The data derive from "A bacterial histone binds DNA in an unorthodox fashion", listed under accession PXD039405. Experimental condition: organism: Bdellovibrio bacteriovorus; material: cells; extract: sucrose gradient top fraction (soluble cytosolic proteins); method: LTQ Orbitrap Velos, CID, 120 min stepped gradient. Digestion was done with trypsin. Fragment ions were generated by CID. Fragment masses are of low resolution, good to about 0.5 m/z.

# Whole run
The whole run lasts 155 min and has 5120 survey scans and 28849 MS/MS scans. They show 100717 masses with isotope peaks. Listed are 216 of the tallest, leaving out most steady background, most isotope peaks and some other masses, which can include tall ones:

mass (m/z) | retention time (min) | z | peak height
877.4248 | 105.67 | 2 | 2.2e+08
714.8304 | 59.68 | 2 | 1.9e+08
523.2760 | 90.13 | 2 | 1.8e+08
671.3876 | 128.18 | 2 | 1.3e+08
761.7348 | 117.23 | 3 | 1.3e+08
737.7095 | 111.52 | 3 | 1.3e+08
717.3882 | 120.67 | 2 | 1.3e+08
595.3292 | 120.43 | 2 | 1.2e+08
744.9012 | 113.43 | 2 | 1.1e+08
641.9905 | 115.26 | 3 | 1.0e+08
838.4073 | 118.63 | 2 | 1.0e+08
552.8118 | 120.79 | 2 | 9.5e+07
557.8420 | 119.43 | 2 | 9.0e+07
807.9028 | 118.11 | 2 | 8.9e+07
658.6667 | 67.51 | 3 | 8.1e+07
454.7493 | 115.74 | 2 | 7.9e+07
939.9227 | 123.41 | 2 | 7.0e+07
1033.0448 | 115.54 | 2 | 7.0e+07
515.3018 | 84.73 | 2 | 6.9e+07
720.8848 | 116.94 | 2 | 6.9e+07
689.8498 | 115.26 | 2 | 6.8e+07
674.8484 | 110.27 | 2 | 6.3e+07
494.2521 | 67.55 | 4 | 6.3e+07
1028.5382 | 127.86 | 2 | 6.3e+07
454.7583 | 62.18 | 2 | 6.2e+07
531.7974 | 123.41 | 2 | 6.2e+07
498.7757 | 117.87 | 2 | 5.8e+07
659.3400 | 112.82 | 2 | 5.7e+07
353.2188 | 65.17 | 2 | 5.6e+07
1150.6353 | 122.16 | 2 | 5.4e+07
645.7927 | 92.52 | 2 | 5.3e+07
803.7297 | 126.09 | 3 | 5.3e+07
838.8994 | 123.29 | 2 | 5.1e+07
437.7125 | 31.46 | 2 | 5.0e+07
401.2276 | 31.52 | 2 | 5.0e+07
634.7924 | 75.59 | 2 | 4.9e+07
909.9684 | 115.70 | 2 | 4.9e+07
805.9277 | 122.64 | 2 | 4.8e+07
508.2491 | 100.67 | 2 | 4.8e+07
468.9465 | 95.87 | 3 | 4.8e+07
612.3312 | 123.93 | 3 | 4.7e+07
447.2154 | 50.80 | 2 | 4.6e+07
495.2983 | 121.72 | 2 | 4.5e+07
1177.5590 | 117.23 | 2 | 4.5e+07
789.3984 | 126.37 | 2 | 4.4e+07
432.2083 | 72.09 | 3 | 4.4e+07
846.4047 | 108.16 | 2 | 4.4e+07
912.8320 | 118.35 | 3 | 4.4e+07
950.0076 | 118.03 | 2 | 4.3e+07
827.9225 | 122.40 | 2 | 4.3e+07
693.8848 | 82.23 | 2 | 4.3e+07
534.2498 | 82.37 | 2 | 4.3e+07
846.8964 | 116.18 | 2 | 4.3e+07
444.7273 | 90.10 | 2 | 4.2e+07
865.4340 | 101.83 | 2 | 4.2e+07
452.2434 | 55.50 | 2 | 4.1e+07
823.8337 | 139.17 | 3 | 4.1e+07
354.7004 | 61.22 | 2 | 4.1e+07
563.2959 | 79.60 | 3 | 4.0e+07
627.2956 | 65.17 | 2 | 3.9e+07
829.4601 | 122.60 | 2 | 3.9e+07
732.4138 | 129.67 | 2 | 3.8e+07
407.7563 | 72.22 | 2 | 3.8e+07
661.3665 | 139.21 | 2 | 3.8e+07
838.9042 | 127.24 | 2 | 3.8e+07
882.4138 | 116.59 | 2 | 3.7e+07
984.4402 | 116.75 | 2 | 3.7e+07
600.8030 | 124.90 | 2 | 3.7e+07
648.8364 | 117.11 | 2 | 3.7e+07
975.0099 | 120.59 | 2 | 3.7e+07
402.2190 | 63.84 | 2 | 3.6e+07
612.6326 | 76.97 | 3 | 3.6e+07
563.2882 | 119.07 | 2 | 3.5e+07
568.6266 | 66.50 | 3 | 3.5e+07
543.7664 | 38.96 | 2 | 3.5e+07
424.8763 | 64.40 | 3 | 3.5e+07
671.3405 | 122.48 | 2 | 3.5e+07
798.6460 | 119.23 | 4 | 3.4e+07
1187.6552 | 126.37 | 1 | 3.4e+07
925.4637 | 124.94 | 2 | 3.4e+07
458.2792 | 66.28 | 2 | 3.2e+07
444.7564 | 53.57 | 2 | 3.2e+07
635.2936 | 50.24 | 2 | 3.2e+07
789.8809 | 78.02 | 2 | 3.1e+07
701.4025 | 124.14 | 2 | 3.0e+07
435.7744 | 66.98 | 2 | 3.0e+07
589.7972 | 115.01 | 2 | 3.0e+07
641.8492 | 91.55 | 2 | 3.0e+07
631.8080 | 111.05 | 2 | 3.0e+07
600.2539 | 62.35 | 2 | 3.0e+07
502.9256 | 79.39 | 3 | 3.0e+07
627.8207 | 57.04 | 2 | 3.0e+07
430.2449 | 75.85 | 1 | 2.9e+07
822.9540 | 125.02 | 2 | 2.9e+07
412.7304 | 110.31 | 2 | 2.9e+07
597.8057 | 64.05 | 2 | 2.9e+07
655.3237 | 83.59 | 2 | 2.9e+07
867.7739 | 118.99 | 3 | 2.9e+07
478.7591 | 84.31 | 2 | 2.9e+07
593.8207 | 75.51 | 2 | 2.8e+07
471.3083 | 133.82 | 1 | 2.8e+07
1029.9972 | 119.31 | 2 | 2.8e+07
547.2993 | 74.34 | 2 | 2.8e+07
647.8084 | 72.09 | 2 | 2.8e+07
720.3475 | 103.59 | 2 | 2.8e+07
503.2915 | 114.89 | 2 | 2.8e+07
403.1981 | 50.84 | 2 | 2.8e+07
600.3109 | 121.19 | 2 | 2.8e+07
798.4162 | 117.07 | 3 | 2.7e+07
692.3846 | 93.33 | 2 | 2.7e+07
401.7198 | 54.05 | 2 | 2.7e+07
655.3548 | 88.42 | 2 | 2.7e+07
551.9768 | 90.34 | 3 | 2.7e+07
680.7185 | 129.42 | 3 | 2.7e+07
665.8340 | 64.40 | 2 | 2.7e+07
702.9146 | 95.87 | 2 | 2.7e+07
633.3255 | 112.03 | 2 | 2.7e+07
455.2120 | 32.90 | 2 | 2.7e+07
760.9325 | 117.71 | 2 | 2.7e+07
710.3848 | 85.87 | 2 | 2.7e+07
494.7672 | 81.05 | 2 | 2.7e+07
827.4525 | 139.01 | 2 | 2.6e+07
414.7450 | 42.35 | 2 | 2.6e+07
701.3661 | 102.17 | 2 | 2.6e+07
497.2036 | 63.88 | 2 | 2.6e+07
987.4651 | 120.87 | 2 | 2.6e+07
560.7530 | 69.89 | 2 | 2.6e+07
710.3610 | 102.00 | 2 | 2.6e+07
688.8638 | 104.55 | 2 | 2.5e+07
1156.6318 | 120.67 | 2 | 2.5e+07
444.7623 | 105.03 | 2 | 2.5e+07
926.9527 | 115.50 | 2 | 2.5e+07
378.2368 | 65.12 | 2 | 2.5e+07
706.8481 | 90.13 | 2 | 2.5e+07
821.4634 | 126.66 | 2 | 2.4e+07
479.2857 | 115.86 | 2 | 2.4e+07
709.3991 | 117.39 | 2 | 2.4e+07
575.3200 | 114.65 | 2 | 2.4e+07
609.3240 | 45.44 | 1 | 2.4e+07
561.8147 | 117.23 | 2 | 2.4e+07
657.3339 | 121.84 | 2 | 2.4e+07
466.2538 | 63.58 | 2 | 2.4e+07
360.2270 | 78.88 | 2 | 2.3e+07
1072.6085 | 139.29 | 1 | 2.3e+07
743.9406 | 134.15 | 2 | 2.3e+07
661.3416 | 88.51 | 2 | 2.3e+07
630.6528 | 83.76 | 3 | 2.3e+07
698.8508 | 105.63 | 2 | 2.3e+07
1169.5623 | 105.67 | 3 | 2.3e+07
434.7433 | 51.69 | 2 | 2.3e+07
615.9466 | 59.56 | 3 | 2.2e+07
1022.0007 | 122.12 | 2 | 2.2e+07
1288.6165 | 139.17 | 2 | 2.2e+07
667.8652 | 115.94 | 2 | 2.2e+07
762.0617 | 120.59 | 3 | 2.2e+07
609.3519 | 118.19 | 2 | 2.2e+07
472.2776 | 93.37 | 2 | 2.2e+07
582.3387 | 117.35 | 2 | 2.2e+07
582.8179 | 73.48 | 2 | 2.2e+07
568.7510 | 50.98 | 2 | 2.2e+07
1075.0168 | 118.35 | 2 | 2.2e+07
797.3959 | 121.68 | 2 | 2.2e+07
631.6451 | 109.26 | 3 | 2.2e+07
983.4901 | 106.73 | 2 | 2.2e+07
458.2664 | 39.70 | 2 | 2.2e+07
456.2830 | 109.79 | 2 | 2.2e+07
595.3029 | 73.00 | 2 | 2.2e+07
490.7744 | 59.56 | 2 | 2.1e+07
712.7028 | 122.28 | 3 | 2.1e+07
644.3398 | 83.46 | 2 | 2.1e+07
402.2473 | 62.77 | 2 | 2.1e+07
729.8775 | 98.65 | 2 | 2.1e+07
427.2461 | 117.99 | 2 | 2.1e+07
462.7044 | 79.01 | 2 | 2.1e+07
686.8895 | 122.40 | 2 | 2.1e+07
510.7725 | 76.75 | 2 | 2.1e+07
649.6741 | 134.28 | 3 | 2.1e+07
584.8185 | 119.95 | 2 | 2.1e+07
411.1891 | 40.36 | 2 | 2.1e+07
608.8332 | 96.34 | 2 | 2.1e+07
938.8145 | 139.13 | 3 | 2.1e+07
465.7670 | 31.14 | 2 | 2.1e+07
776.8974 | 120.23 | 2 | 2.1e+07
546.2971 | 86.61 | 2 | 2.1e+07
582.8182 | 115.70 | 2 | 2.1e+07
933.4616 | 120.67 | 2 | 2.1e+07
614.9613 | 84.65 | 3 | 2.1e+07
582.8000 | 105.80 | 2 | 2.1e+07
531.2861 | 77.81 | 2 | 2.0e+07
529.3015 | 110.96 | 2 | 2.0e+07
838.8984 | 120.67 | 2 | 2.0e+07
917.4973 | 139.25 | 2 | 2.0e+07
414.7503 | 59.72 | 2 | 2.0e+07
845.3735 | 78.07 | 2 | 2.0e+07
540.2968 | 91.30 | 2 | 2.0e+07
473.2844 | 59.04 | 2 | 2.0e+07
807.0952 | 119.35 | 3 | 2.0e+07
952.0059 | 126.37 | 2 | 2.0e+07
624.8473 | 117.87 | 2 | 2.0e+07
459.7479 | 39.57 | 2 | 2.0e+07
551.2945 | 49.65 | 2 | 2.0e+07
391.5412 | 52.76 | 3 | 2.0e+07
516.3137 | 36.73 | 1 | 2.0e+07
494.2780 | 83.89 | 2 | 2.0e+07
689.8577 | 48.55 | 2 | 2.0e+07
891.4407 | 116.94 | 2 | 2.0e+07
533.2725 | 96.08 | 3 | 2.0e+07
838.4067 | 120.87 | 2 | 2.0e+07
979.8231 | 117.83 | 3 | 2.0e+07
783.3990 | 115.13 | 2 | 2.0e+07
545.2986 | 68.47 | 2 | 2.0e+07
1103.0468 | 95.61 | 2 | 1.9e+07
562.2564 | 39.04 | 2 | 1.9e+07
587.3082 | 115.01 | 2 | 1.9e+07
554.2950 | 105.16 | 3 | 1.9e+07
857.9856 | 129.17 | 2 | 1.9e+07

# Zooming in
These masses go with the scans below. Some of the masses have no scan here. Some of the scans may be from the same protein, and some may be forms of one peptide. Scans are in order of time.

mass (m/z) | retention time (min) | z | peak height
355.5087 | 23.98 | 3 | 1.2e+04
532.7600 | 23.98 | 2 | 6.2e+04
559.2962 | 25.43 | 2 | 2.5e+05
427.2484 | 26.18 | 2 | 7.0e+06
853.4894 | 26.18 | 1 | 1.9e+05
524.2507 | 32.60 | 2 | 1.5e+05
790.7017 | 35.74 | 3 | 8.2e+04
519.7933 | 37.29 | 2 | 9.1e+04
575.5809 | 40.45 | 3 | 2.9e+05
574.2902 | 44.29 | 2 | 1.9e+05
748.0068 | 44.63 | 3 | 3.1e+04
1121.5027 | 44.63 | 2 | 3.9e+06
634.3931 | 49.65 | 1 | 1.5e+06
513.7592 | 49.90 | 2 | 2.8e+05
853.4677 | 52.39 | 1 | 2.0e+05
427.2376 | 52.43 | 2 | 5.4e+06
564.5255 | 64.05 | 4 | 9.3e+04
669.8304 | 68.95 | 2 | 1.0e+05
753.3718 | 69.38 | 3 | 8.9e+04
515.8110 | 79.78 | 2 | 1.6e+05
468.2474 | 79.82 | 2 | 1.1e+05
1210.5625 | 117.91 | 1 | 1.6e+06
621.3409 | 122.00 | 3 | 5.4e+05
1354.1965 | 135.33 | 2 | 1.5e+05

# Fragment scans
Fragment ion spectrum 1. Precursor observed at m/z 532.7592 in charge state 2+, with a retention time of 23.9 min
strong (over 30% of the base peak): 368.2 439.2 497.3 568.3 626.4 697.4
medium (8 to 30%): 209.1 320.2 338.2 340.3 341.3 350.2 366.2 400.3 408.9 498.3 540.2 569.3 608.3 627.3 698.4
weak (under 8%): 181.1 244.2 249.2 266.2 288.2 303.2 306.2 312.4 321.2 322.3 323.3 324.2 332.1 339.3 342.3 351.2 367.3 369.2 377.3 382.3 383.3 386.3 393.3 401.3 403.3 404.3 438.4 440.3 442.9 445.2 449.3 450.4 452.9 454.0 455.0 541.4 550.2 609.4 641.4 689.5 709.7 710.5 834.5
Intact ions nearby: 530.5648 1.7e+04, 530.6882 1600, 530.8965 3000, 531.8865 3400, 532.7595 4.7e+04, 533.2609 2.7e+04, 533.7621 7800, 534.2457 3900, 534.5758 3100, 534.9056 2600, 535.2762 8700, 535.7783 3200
Candidate peptides: {"TEHAEPPAGR": "high"}
Protein: Acriflavin resistance protein (acrF, Q6MPG6)
Peak identities:
y3+ 303.2
a3+ 340.3
b3-H2O+ 350.2
b3-H2O+ isotope 351.2
b3+ 368.2
b3+ isotope 369.2
y4-NH3+ 383.3
y4+ 400.3
y4+ isotope 401.3
y8-H2O++ 408.9
b4+ 439.2
b4+ isotope 440.3
y5+ 497.3
y5+ isotope 498.3
a5+ 540.2
b5-H2O+ 550.2
b5+ 568.3
b5+ isotope 569.3
y6-H2O+ 608.3
y6+ 626.4
y6+ isotope 627.3
y7+ 697.4
y7+ isotope 698.4
y8+ 834.5

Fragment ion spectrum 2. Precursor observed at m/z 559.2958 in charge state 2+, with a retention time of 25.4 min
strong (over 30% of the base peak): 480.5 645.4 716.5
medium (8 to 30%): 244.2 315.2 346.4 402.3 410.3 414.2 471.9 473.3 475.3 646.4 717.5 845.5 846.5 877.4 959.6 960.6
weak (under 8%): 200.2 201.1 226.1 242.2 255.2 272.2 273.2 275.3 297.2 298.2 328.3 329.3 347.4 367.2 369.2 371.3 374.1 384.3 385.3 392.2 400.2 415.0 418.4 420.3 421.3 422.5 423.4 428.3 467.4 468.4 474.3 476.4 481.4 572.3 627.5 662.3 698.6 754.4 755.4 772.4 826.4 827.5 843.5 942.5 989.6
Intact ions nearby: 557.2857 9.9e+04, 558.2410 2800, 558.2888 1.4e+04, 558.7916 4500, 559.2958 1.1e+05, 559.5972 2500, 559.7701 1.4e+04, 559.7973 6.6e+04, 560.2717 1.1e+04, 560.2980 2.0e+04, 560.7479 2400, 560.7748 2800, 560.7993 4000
Candidate peptides: {"SANEAVAEAKK": "high"}
Protein: Chaperone protein DnaK (dnaK, Q6MNF8)
Peak identities:
b3-H2O+ 255.2
b3+ 273.2
y2+ 275.3
y3-H2O+ 328.3
y3+ 346.4
b4+ 402.3
b5+ 473.3
b5+ isotope 474.3
y4+ 475.3
y4+ isotope 476.4
y9++ 480.5
b6+ 572.3
y6-H2O+ 627.5
y6+ 645.4
y6+ isotope 646.4
y7-H2O+ 698.6
y7+ 716.5
y7+ isotope 717.5
b8-H2O+ 754.4
b8-NH3+ 755.4
b8+ 772.4
b9-NH3+ 826.4
y8-H2O+ 827.5
b9+ 843.5
y8+ 845.5
y8+ isotope 846.5
y9-NH3+ 942.5
y9+ 959.6
y9+ isotope 960.6

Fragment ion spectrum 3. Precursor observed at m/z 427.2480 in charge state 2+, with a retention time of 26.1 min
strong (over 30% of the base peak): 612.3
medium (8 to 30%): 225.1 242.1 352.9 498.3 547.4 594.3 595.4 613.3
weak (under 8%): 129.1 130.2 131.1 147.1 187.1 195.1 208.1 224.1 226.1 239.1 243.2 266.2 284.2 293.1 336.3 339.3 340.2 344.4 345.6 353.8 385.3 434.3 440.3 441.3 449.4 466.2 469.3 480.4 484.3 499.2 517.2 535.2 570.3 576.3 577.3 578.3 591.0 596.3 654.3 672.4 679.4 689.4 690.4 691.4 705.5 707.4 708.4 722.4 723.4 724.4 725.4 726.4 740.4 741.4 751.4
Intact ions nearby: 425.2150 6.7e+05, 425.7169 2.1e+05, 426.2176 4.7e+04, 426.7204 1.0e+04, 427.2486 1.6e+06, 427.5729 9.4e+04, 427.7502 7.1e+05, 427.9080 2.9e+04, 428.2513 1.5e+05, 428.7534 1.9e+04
Candidate peptides: {"LQNLTHK": "high"}
Protein: Chaperone protein DnaK (dnaK, Q6MNF8)
Peak identities:
y1-H2O+ 129.1
y1+ 147.1
b2-NH3+ 225.1
b2+ 242.1
y2-H2O+ 266.2
y2+ 284.2
b3-NH3+ 339.3
b4+ 469.3
y4-H2O+ 480.4
y4+ 498.3
y4+ isotope 499.2
y5-H2O+ 594.3
y5+ 612.3
y5+ isotope 613.3
b6-H2O+ 689.4
b6-NH3+ 690.4
b6-NH3+ isotope 691.4
b6+ 707.4
b6+ isotope 708.4
y6-NH3+ 723.4
y6+ 740.4
y6+ isotope 741.4

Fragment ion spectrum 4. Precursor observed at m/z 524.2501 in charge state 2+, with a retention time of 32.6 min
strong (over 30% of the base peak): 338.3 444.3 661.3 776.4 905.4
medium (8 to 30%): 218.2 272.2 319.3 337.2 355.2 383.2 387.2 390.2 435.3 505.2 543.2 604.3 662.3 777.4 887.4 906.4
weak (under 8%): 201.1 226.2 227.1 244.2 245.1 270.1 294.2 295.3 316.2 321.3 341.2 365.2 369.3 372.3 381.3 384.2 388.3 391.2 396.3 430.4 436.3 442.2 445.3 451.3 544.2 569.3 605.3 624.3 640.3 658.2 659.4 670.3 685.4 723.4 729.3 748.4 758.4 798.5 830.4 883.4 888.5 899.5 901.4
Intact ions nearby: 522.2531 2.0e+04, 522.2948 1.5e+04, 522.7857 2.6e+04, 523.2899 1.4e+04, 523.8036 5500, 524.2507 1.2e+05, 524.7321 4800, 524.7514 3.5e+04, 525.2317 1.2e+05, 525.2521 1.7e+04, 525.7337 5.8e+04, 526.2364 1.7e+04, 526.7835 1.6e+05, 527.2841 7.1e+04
Candidate peptides: {"AAEDGVDATAK": "high"}
Protein: Serine protease/subtilase (Bd1283, Q6MNH2)
Peak identities:
y2+ 218.2
a3+ 244.2
b3+ 272.2
y3+ 319.3
y4-H2O+ 372.3
b4+ 387.2
b4+ isotope 388.3
y4+ 390.2
y4+ isotope 391.2
b5+ or y9-H2O++ 444.3
y5+ 505.2
b6+ 543.2
b6+ isotope 544.2
y6+ 604.3
y6+ isotope 605.3
b7-H2O+ 640.3
b7+ 658.2
y7+ 661.3
y7+ isotope 662.3
b8+ 729.3
y8-H2O+ 758.4
y8+ 776.4
y8+ isotope 777.4
b9+ 830.4
b10-H2O+ 883.4
y9-H2O+ 887.4
y9-H2O+ isotope 888.5
b10+ 901.4
y9+ 905.4
y9+ isotope 906.4

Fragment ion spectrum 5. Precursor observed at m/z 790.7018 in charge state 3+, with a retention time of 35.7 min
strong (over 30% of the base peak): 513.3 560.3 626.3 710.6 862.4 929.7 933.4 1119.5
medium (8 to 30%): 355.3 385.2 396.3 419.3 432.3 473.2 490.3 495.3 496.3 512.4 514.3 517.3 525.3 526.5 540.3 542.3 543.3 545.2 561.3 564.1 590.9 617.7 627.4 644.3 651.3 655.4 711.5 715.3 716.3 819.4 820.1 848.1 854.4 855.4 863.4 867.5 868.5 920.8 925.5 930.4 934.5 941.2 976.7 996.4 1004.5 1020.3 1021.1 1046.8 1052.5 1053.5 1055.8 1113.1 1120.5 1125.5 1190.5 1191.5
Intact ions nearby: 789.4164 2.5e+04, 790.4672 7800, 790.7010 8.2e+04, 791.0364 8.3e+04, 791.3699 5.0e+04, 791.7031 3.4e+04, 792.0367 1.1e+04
Candidate peptides: {"KQGAQPGAEGQQADAAEGGEASANK": "high"}
Protein: Chaperone protein DnaK (dnaK, Q6MNF8)
Peak identities:
b4+ 385.2
y4+ 419.3
y5-NH3+ 473.2
y5+ 490.3
b5-H2O+ 495.3
b5+ 513.3
b5+ isotope 514.3
y12++ 560.3
b12++ 590.9
b13++ 626.3
b15-H2O++ 710.6
b17++ 819.4
b18++ 848.1
y9+ 862.4
y9+ isotope 863.4
b9+ or b19-H2O++ 867.5
y20++ 929.7
y10+ 933.4
y10+ isotope 934.5
b21++ 976.7
y11+ 1004.5
b11+ 1052.5
b23++ 1055.8
y12+ 1119.5
y12+ isotope 1120.5
y13+ 1190.5
y13+ isotope 1191.5

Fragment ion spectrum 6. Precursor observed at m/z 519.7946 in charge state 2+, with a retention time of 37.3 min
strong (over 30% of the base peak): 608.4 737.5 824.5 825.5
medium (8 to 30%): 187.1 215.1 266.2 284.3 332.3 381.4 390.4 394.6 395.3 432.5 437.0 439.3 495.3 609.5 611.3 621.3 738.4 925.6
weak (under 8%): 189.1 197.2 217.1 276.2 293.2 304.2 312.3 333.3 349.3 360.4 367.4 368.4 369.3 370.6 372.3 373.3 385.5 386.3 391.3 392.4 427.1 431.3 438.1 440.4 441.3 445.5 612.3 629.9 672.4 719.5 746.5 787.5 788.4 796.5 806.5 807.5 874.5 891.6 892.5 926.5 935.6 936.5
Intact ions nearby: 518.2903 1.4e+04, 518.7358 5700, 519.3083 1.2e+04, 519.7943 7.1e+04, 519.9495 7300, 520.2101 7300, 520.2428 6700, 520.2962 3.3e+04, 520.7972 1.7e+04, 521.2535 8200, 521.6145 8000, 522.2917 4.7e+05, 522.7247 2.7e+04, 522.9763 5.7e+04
Candidate peptides: {"LTSELYK[Carbamidomethyl]K": "fairly high"}
Protein: Chaperone protein DnaK (dnaK, Q6MNF8)
Peak identities:
a2+ 187.1
b2-H2O+ 197.2
b2+ 215.1
b3-H2O+ 284.3
y2+ 332.3
b4+ 431.3
y3+ 495.3
y4+ 608.4
y4+ isotope 609.5
y5-H2O+ 719.5
y5+ 737.5
y5+ isotope 738.4
y6-H2O+ 806.5
y6+ 824.5
y6+ isotope 825.5
b7-H2O+ 874.5
b7+ 892.5
y7+ 925.6
y7+ isotope 926.5

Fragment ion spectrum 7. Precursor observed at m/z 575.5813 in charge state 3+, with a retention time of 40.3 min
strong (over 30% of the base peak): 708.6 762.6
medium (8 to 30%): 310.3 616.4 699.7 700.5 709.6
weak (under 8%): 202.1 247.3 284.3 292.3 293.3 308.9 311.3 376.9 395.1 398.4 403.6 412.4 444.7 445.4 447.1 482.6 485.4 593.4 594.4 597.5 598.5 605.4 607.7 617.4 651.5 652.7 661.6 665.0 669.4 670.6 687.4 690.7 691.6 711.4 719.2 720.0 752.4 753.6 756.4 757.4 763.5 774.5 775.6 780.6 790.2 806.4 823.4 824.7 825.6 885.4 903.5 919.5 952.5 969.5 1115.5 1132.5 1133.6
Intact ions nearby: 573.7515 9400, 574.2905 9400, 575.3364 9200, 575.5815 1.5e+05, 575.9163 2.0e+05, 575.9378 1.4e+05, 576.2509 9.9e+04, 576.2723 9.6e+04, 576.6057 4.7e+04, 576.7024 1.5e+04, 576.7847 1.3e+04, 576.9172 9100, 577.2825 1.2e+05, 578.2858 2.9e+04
Candidate peptides: {"SNSDQHHYYPADYK": "high"}
Protein: Serine protease/subtilase (Bd1283, Q6MNH2)
Peak identities:
y2-H2O+ 292.3
y2+ 310.3
b8++ 485.4
y5+ 593.4
y5+ isotope 594.4
y9++ 597.5
y10++ 661.6
b12-H2O++ or b12-NH3++ 699.7
b12++ 708.6
y11++ 719.2
y6+ 756.4
y6+ isotope 757.4
y12++ 762.6
b9+ 1132.5
b9+ isotope 1133.6

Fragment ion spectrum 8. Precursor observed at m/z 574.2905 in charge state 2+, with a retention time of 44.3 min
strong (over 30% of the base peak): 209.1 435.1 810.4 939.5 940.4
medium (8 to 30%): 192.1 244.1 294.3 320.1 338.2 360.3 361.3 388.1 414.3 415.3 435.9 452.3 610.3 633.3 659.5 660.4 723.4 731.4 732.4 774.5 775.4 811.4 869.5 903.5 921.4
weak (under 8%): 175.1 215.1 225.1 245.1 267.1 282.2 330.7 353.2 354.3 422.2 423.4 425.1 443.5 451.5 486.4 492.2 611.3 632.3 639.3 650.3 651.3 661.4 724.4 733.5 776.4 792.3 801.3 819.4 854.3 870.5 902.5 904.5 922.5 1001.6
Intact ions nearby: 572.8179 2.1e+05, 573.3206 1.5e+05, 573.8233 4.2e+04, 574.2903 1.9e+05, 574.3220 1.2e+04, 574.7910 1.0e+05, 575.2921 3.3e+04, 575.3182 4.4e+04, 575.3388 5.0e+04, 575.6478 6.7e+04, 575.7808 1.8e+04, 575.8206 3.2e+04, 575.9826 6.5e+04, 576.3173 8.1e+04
Candidate peptides: {"AHESLTSQFK": "high"}
Protein: Pseudouridine synthase (rluD, Q6MGX8)
Peak identities:
b2-NH3+ 192.1
b2+ 209.1
y2+ 294.3
b3-H2O+ 320.1
b3+ 338.2
y3+ 422.2
b4+ 425.1
y4-NH3+ 492.2
y5+ 610.3
b6+ 639.3
y6+ 723.4
y6+ isotope 724.4
y7+ 810.4
y7+ isotope 811.4
b8+ 854.3
y8-H2O+ 921.4
y8+ 939.5
y8+ isotope 940.4
b9+ 1001.6

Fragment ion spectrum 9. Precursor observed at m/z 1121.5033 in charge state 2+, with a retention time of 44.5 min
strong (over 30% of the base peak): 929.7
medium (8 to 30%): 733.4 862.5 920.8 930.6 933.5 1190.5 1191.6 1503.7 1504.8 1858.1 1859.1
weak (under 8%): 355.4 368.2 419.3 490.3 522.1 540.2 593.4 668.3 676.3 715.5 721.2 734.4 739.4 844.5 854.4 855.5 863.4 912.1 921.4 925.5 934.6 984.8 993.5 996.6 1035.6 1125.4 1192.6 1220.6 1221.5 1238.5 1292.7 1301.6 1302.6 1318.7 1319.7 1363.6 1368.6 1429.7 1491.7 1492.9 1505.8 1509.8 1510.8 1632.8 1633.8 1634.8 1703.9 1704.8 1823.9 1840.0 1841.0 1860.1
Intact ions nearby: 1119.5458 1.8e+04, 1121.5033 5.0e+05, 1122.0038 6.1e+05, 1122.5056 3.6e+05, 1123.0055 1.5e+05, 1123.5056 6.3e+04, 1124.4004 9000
Compared with scan 5, the neutral mass is about 128.09 Da lighter. Recurring here: that scan's y4+, y5+, y9+, y10+, y13+ and y20++.
Candidate peptides: {"QGAQPGAEGQQADAAEGGEASANK": "high"}
Protein: Chaperone protein DnaK (dnaK, Q6MNF8)
Peak identities:
b4-NH3+ 368.2
y4+ 419.3
y5+ 490.3
b7-NH3+ 593.4
y7+ 676.3
y8+ 733.4
y8+ isotope 734.4
b8+ 739.4
y9-H2O+ 844.5
y9+ 862.5
y9+ isotope 863.4
y20++ 929.7
y10+ 933.5
y10+ isotope 934.6
y21++ 993.5
b11-NH3+ 1035.6
y13+ 1190.5
y13+ isotope 1191.6
b13-H2O+ 1220.6
b13+ 1238.5
b14-NH3+ 1292.7
y14-NH3+ 1301.6
y14+ 1318.7
y14+ isotope 1319.7
b15-NH3+ 1363.6
y15-NH3+ 1429.7
b16-H2O+ 1491.7
y16+ 1503.7
y16+ isotope 1504.8
b16+ 1509.8
b16+ isotope 1510.8
y17+ 1632.8
y17+ isotope 1633.8
y18+ 1703.9
y18+ isotope 1704.8
b20+ 1823.9
y20-H2O+ 1840.0
y20-H2O+ isotope 1841.0

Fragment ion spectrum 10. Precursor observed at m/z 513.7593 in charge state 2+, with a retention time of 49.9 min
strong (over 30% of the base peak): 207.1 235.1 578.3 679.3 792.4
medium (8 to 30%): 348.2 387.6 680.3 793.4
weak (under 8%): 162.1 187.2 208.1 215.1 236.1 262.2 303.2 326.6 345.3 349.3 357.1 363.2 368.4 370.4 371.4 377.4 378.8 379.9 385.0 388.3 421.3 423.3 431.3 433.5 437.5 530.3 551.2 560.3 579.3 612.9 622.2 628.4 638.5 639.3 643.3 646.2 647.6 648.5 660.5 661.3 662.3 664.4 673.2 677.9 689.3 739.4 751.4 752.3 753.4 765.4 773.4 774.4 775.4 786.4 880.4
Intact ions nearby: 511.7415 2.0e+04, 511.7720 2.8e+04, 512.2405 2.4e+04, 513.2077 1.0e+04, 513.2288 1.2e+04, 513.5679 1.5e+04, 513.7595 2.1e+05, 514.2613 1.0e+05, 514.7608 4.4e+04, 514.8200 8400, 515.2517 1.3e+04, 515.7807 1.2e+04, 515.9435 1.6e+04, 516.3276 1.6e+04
Candidate peptides: {"SFITSQTDK": "high"}
Protein: Serine protease/subtilase (Bd1283, Q6MNH2)
Peak identities:
a2+ 207.1
b2+ 235.1
b3+ 348.2
y3+ 363.2
y7-H2O++ 387.6
b4-H2O+ 431.3
y5+ 578.3
y5+ isotope 579.3
b6-H2O+ 646.2
y6-H2O+ 661.3
y6+ 679.3
y6+ isotope 680.3
y7-H2O+ 774.4
y7+ 792.4
y7+ isotope 793.4
b8+ 880.4

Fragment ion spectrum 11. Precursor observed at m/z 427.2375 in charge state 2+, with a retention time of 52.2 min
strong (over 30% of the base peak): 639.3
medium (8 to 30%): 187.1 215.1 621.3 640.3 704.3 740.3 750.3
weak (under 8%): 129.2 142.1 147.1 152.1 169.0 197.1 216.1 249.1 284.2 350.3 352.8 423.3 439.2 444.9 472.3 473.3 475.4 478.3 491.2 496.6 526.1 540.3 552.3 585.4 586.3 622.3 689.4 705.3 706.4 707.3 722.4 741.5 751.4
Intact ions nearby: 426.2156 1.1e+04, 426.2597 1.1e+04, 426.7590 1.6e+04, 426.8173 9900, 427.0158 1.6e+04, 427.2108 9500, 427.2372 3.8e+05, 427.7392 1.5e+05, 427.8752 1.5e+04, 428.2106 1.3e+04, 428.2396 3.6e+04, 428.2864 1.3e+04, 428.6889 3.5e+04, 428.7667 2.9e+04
Relative to scan 6, this peptide measures about 185.11 Da lighter. Shared peaks include scan 6's b2+. Moved by the same mass: scan 6's y2+ to 147.1 (y1+ here), y5+ to 552.3 (y4+ here), y6+ to 639.3 (y5+ here), y7+ to 740.3 (y6+ here).
Candidate peptides: {"LTSELYK": "high"}
Protein: Chaperone protein DnaK (dnaK, Q6MNF8)
Peak identities:
y1+ 147.1
a2+ 187.1
b2-H2O+ 197.1
b2+ 215.1
y4+ 552.3
y5-H2O+ 621.3
y5+ 639.3
y5+ isotope 640.3
y6+ 740.3
y6+ isotope 741.5

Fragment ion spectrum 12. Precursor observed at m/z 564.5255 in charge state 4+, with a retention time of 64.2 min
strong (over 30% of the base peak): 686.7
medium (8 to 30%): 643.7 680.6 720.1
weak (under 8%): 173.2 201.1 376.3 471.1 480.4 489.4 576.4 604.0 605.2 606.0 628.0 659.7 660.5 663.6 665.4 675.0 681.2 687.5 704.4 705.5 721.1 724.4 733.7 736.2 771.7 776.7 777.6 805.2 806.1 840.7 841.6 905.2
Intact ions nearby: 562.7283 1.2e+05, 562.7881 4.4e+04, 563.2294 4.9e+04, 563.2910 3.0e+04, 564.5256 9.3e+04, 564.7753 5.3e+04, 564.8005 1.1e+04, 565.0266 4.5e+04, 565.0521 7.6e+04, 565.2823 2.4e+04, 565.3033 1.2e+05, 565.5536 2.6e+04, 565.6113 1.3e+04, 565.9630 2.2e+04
Candidate peptides: {"LDDNHGHGTHIAGIIGAEAGN[Deamidated]GK": "medium"}
Protein: Serine protease/subtilase (Bd1283, Q6MNH2), if the peptide is right
Peak identities:
y4+ 376.3
y6+ 576.4
y8+ 704.4
y8+ isotope 705.5
b14++ 720.1
b15++ 776.7
b16++ 805.2
b17++ 840.7

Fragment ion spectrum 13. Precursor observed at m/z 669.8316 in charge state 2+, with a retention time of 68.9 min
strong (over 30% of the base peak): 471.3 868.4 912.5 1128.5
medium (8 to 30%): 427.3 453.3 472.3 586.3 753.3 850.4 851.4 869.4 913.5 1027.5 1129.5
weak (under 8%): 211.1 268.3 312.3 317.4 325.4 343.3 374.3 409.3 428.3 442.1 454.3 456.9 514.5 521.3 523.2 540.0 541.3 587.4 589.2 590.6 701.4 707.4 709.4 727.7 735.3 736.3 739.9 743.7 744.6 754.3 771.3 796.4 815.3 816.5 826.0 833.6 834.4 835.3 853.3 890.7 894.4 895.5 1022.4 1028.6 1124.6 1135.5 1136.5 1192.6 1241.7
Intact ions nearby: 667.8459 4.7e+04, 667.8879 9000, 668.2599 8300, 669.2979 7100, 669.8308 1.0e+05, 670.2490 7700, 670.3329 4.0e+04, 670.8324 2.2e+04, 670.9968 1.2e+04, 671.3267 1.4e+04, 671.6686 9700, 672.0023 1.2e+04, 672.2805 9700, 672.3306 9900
Candidate peptides: {"PLTDPNDDPGLGK": "high"}
Protein: Pseudouridine synthase (rluD, Q6MGX8)
Peak identities:
b2+ 211.1
b3+ 312.3
b4-H2O+ 409.3
b4+ 427.3
b4+ isotope 428.3
y5-H2O+ 453.3
y9++ 456.9
y5+ 471.3
y5+ isotope 472.3
y10++ 514.5
y6+ 586.3
y6+ isotope 587.4
b7-H2O+ 735.3
b7+ 753.3
b7+ isotope 754.3
y8+ 815.3
y8+ isotope 816.5
b8-H2O+ 850.4
b8+ 868.4
b8+ isotope 869.4
y9-H2O+ 894.4
y9+ 912.5
y9+ isotope 913.5
y10+ 1027.5
y10+ isotope 1028.6
y11+ 1128.5
y11+ isotope 1129.5
b11+ 1135.5
b11+ isotope 1136.5
b12+ 1192.6
y12+ 1241.7

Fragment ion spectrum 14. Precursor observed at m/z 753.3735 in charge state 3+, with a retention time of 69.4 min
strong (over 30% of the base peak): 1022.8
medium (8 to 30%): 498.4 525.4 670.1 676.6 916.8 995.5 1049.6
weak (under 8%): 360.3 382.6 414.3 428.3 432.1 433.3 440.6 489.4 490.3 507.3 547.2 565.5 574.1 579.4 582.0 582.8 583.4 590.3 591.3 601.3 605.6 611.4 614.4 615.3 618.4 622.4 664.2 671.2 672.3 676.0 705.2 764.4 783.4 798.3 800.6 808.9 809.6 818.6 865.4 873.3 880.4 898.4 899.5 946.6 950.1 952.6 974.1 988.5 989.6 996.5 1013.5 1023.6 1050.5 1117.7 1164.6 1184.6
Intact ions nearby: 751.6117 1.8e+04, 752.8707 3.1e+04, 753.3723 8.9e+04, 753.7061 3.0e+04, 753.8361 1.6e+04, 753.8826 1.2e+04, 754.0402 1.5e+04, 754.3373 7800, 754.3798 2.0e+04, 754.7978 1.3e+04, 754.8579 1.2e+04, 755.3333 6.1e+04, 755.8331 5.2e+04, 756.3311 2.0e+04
Candidate peptides: {"TIPDSKPQVQDPSTQGFGGGGGK": "high"}
Protein: Acriflavin resistance protein (acrF, Q6MPG6)
Peak identities:
y12++ 525.4
y7+ 579.4
y13++ 582.8
a6+ 614.4
y9+ 764.4
y17++ 808.9
y10+ 865.4
y19++ 916.8
y11+ 952.6
y20++ 974.1
y21++ 1022.8
y12+ 1049.6
y12+ isotope 1050.5
y13+ 1164.6

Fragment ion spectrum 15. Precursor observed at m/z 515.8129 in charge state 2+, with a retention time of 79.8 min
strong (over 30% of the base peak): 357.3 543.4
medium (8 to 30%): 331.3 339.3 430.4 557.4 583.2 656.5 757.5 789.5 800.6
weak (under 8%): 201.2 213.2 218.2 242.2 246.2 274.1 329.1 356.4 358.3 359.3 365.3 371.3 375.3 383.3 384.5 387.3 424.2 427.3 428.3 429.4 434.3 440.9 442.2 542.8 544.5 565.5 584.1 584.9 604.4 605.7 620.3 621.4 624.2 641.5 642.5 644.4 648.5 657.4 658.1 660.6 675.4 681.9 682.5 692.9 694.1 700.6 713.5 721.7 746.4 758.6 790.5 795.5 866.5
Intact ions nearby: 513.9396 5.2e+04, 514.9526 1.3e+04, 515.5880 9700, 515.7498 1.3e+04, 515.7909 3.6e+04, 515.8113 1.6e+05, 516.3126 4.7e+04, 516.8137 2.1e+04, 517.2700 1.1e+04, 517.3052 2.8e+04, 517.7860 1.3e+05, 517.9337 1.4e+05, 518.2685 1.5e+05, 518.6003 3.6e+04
Candidate peptides: {"ETSGIIVIAK": "high"}
Protein: Pseudouridine synthase (rluD, Q6MGX8)
Peak identities:
y2-NH3+ 201.2
y2+ 218.2
y3+ 331.3
y7++ or b4-H2O+ 357.3
b4+ 375.3
y4+ 430.4
y5+ 543.4
y5+ isotope 544.5
b6-H2O+ 583.2
b6-H2O+ isotope 584.1
y6+ 656.5
y6+ isotope 657.4
b7-H2O+ 682.5
y7+ 713.5
b8-H2O+ 795.5
y8+ 800.6
b9-H2O+ 866.5

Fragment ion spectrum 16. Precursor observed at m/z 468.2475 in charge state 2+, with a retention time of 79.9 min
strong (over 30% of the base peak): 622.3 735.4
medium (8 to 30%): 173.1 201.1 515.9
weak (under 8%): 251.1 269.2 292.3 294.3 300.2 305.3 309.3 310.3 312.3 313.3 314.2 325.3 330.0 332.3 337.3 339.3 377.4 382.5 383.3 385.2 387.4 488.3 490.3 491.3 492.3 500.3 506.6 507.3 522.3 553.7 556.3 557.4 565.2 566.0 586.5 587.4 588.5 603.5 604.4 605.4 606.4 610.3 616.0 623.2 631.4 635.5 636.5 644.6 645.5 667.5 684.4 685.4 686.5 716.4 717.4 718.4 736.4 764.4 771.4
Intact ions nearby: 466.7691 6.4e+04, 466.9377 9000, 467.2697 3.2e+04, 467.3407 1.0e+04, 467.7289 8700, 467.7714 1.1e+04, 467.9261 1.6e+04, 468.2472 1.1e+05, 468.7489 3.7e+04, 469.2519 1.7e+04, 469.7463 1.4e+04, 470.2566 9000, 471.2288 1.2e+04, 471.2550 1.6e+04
Candidate peptides: {"SLIDAMGTK": "fairly high"}
Protein: Serine protease/subtilase (Bd1283, Q6MNH2)
Peak identities:
a2+ 173.1
b2+ 201.1
y3+ 305.3
b3+ 314.2
y5-NH3+ 490.3
y5+ 507.3
y6-H2O+ 604.4
y6+ 622.3
y6+ isotope 623.2
y7-H2O+ 717.4
y7+ 735.4
y7+ isotope 736.4

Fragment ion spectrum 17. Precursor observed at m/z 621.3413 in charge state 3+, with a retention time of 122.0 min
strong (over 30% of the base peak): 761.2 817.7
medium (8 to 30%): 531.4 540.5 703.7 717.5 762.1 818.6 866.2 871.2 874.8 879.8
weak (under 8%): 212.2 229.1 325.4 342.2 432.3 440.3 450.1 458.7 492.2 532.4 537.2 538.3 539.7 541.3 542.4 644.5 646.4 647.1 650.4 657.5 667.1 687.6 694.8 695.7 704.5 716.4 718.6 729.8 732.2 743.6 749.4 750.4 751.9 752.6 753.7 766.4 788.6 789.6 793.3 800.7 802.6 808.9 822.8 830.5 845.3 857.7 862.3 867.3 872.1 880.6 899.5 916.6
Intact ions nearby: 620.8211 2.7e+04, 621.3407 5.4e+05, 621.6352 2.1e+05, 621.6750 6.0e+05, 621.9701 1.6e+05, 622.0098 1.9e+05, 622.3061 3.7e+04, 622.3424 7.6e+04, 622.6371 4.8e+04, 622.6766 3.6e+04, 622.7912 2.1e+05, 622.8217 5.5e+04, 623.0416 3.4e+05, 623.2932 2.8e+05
Candidate peptides: {"NNLDNLVYQTEK[Carbamidomethyl]LIK": "low", "NNLDNLVYQTEKLIK[Carbamidomethyl]": "very low"}
Protein: Chaperone protein DnaK (dnaK, Q6MNF8), if the peptide is right
Peak identities, assuming the first:
b2+ 229.1
b3+ 342.2
y7++ 458.7
y8-H2O++ 531.4
y8++ 540.5
y10++ 646.4
y5+ 687.6
y11++ 703.7
y12++ 761.2
y6+ 788.6
y6+ isotope 789.6
y13++ 817.7
y14++ 874.8
y7+ 916.6

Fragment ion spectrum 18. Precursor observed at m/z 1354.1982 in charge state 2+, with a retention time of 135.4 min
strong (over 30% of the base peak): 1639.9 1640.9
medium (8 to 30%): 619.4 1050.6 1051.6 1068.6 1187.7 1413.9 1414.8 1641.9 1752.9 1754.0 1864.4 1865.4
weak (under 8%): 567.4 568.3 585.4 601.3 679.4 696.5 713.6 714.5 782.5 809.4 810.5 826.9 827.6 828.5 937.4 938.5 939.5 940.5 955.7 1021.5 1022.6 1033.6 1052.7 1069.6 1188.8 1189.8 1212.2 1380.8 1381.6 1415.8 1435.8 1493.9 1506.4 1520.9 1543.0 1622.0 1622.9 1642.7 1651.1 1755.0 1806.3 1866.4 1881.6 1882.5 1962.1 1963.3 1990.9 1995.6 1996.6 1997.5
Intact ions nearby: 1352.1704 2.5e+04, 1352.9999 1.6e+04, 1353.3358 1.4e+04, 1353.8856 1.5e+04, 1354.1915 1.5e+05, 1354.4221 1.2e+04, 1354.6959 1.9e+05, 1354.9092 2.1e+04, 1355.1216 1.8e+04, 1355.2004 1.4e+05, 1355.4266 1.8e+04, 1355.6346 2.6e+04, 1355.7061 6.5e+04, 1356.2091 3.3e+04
Candidate peptides: {"ENDLIEIQLPEPEPTELQPFDLK": "fairly high"}
Protein: Pseudouridine synthase (rluD, Q6MGX8)
Peak identities:
b5-H2O+ 567.4
b5+ 585.4
y5+ 619.4
b6-H2O+ 696.5
b6+ 714.5
b7-H2O+ 809.4
b7+ 827.6
b8-NH3+ 938.5
b8-NH3+ isotope 939.5
b9-H2O+ 1050.6
b9-NH3+ 1051.6
b9-NH3+ isotope 1052.7
b9+ 1068.6
b9+ isotope 1069.6
y10+ 1187.7
y10+ isotope 1188.8
y12+ 1413.9
b13+ 1520.9
y13+ 1543.0
y14+ 1639.9
y14+ isotope 1640.9
y15+ 1752.9
y15+ isotope 1754.0

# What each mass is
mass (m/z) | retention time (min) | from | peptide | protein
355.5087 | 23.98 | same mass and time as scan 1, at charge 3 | TEHAEPPAGR | acrF
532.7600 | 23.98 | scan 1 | TEHAEPPAGR | acrF
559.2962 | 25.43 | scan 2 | SANEAVAEAKK | dnaK
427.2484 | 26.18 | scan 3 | LQNLTHK | dnaK
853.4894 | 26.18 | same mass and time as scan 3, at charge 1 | LQNLTHK | dnaK
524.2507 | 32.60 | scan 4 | AAEDGVDATAK | Serine protease/subtilase (Q6MNH2)
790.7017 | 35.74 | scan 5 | KQGAQPGAEGQQADAAEGGEASANK | dnaK
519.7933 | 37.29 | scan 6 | LTSELYK[Carbamidomethyl]K | dnaK
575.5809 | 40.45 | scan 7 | SNSDQHHYYPADYK | Serine protease/subtilase (Q6MNH2)
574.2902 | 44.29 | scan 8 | AHESLTSQFK | rluD
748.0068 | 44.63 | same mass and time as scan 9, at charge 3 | QGAQPGAEGQQADAAEGGEASANK | dnaK
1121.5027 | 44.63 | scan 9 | QGAQPGAEGQQADAAEGGEASANK | dnaK
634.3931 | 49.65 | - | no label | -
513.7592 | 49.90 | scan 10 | SFITSQTDK | Serine protease/subtilase (Q6MNH2)
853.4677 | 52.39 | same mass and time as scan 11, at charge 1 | LTSELYK | dnaK
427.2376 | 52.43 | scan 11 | LTSELYK | dnaK
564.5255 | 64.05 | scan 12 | LDDNHGHGTHIAGIIGAEAGN[Deamidated]GK (uncertain) | Serine protease/subtilase (Q6MNH2), if the peptide is right
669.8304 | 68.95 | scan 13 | PLTDPNDDPGLGK | rluD
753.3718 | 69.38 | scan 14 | TIPDSKPQVQDPSTQGFGGGGGK | acrF
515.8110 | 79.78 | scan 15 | ETSGIIVIAK | rluD
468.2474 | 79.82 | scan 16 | SLIDAMGTK | Serine protease/subtilase (Q6MNH2)
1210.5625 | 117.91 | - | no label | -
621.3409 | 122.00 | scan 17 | NNLDNLVYQTEK[Carbamidomethyl]LIK (uncertain) | dnaK, if the peptide is right
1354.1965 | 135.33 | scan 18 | ENDLIEIQLPEPEPTELQPFDLK | rluD

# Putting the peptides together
- Scans 1 and 14: 2 peptides of Acriflavin resistance protein (acrF, Q6MPG6). These scans cover residues 209-218 and 650-672 of its 1032 residues.
- Scans 2, 3, 5, 6, 9 and 11: 6 peptides of Chaperone protein DnaK (dnaK, Q6MNF8). These scans cover residues 556-566 and 585-623 of its 637 residues. Scan 17 may belong here too.
- Scans 4, 7, 10 and 16: 4 peptides of Serine protease/subtilase (Bd1283, Q6MNH2). These scans cover residues 59-67, 272-285, 426-436 and 444-452 of its 467 residues. Scan 12 may belong here too.
- Scans 8, 13, 15 and 18: 4 peptides of Pseudouridine synthase (rluD, Q6MGX8). These scans cover residues 46-68, 129-138, 142-151 and 198-210 of its 319 residues.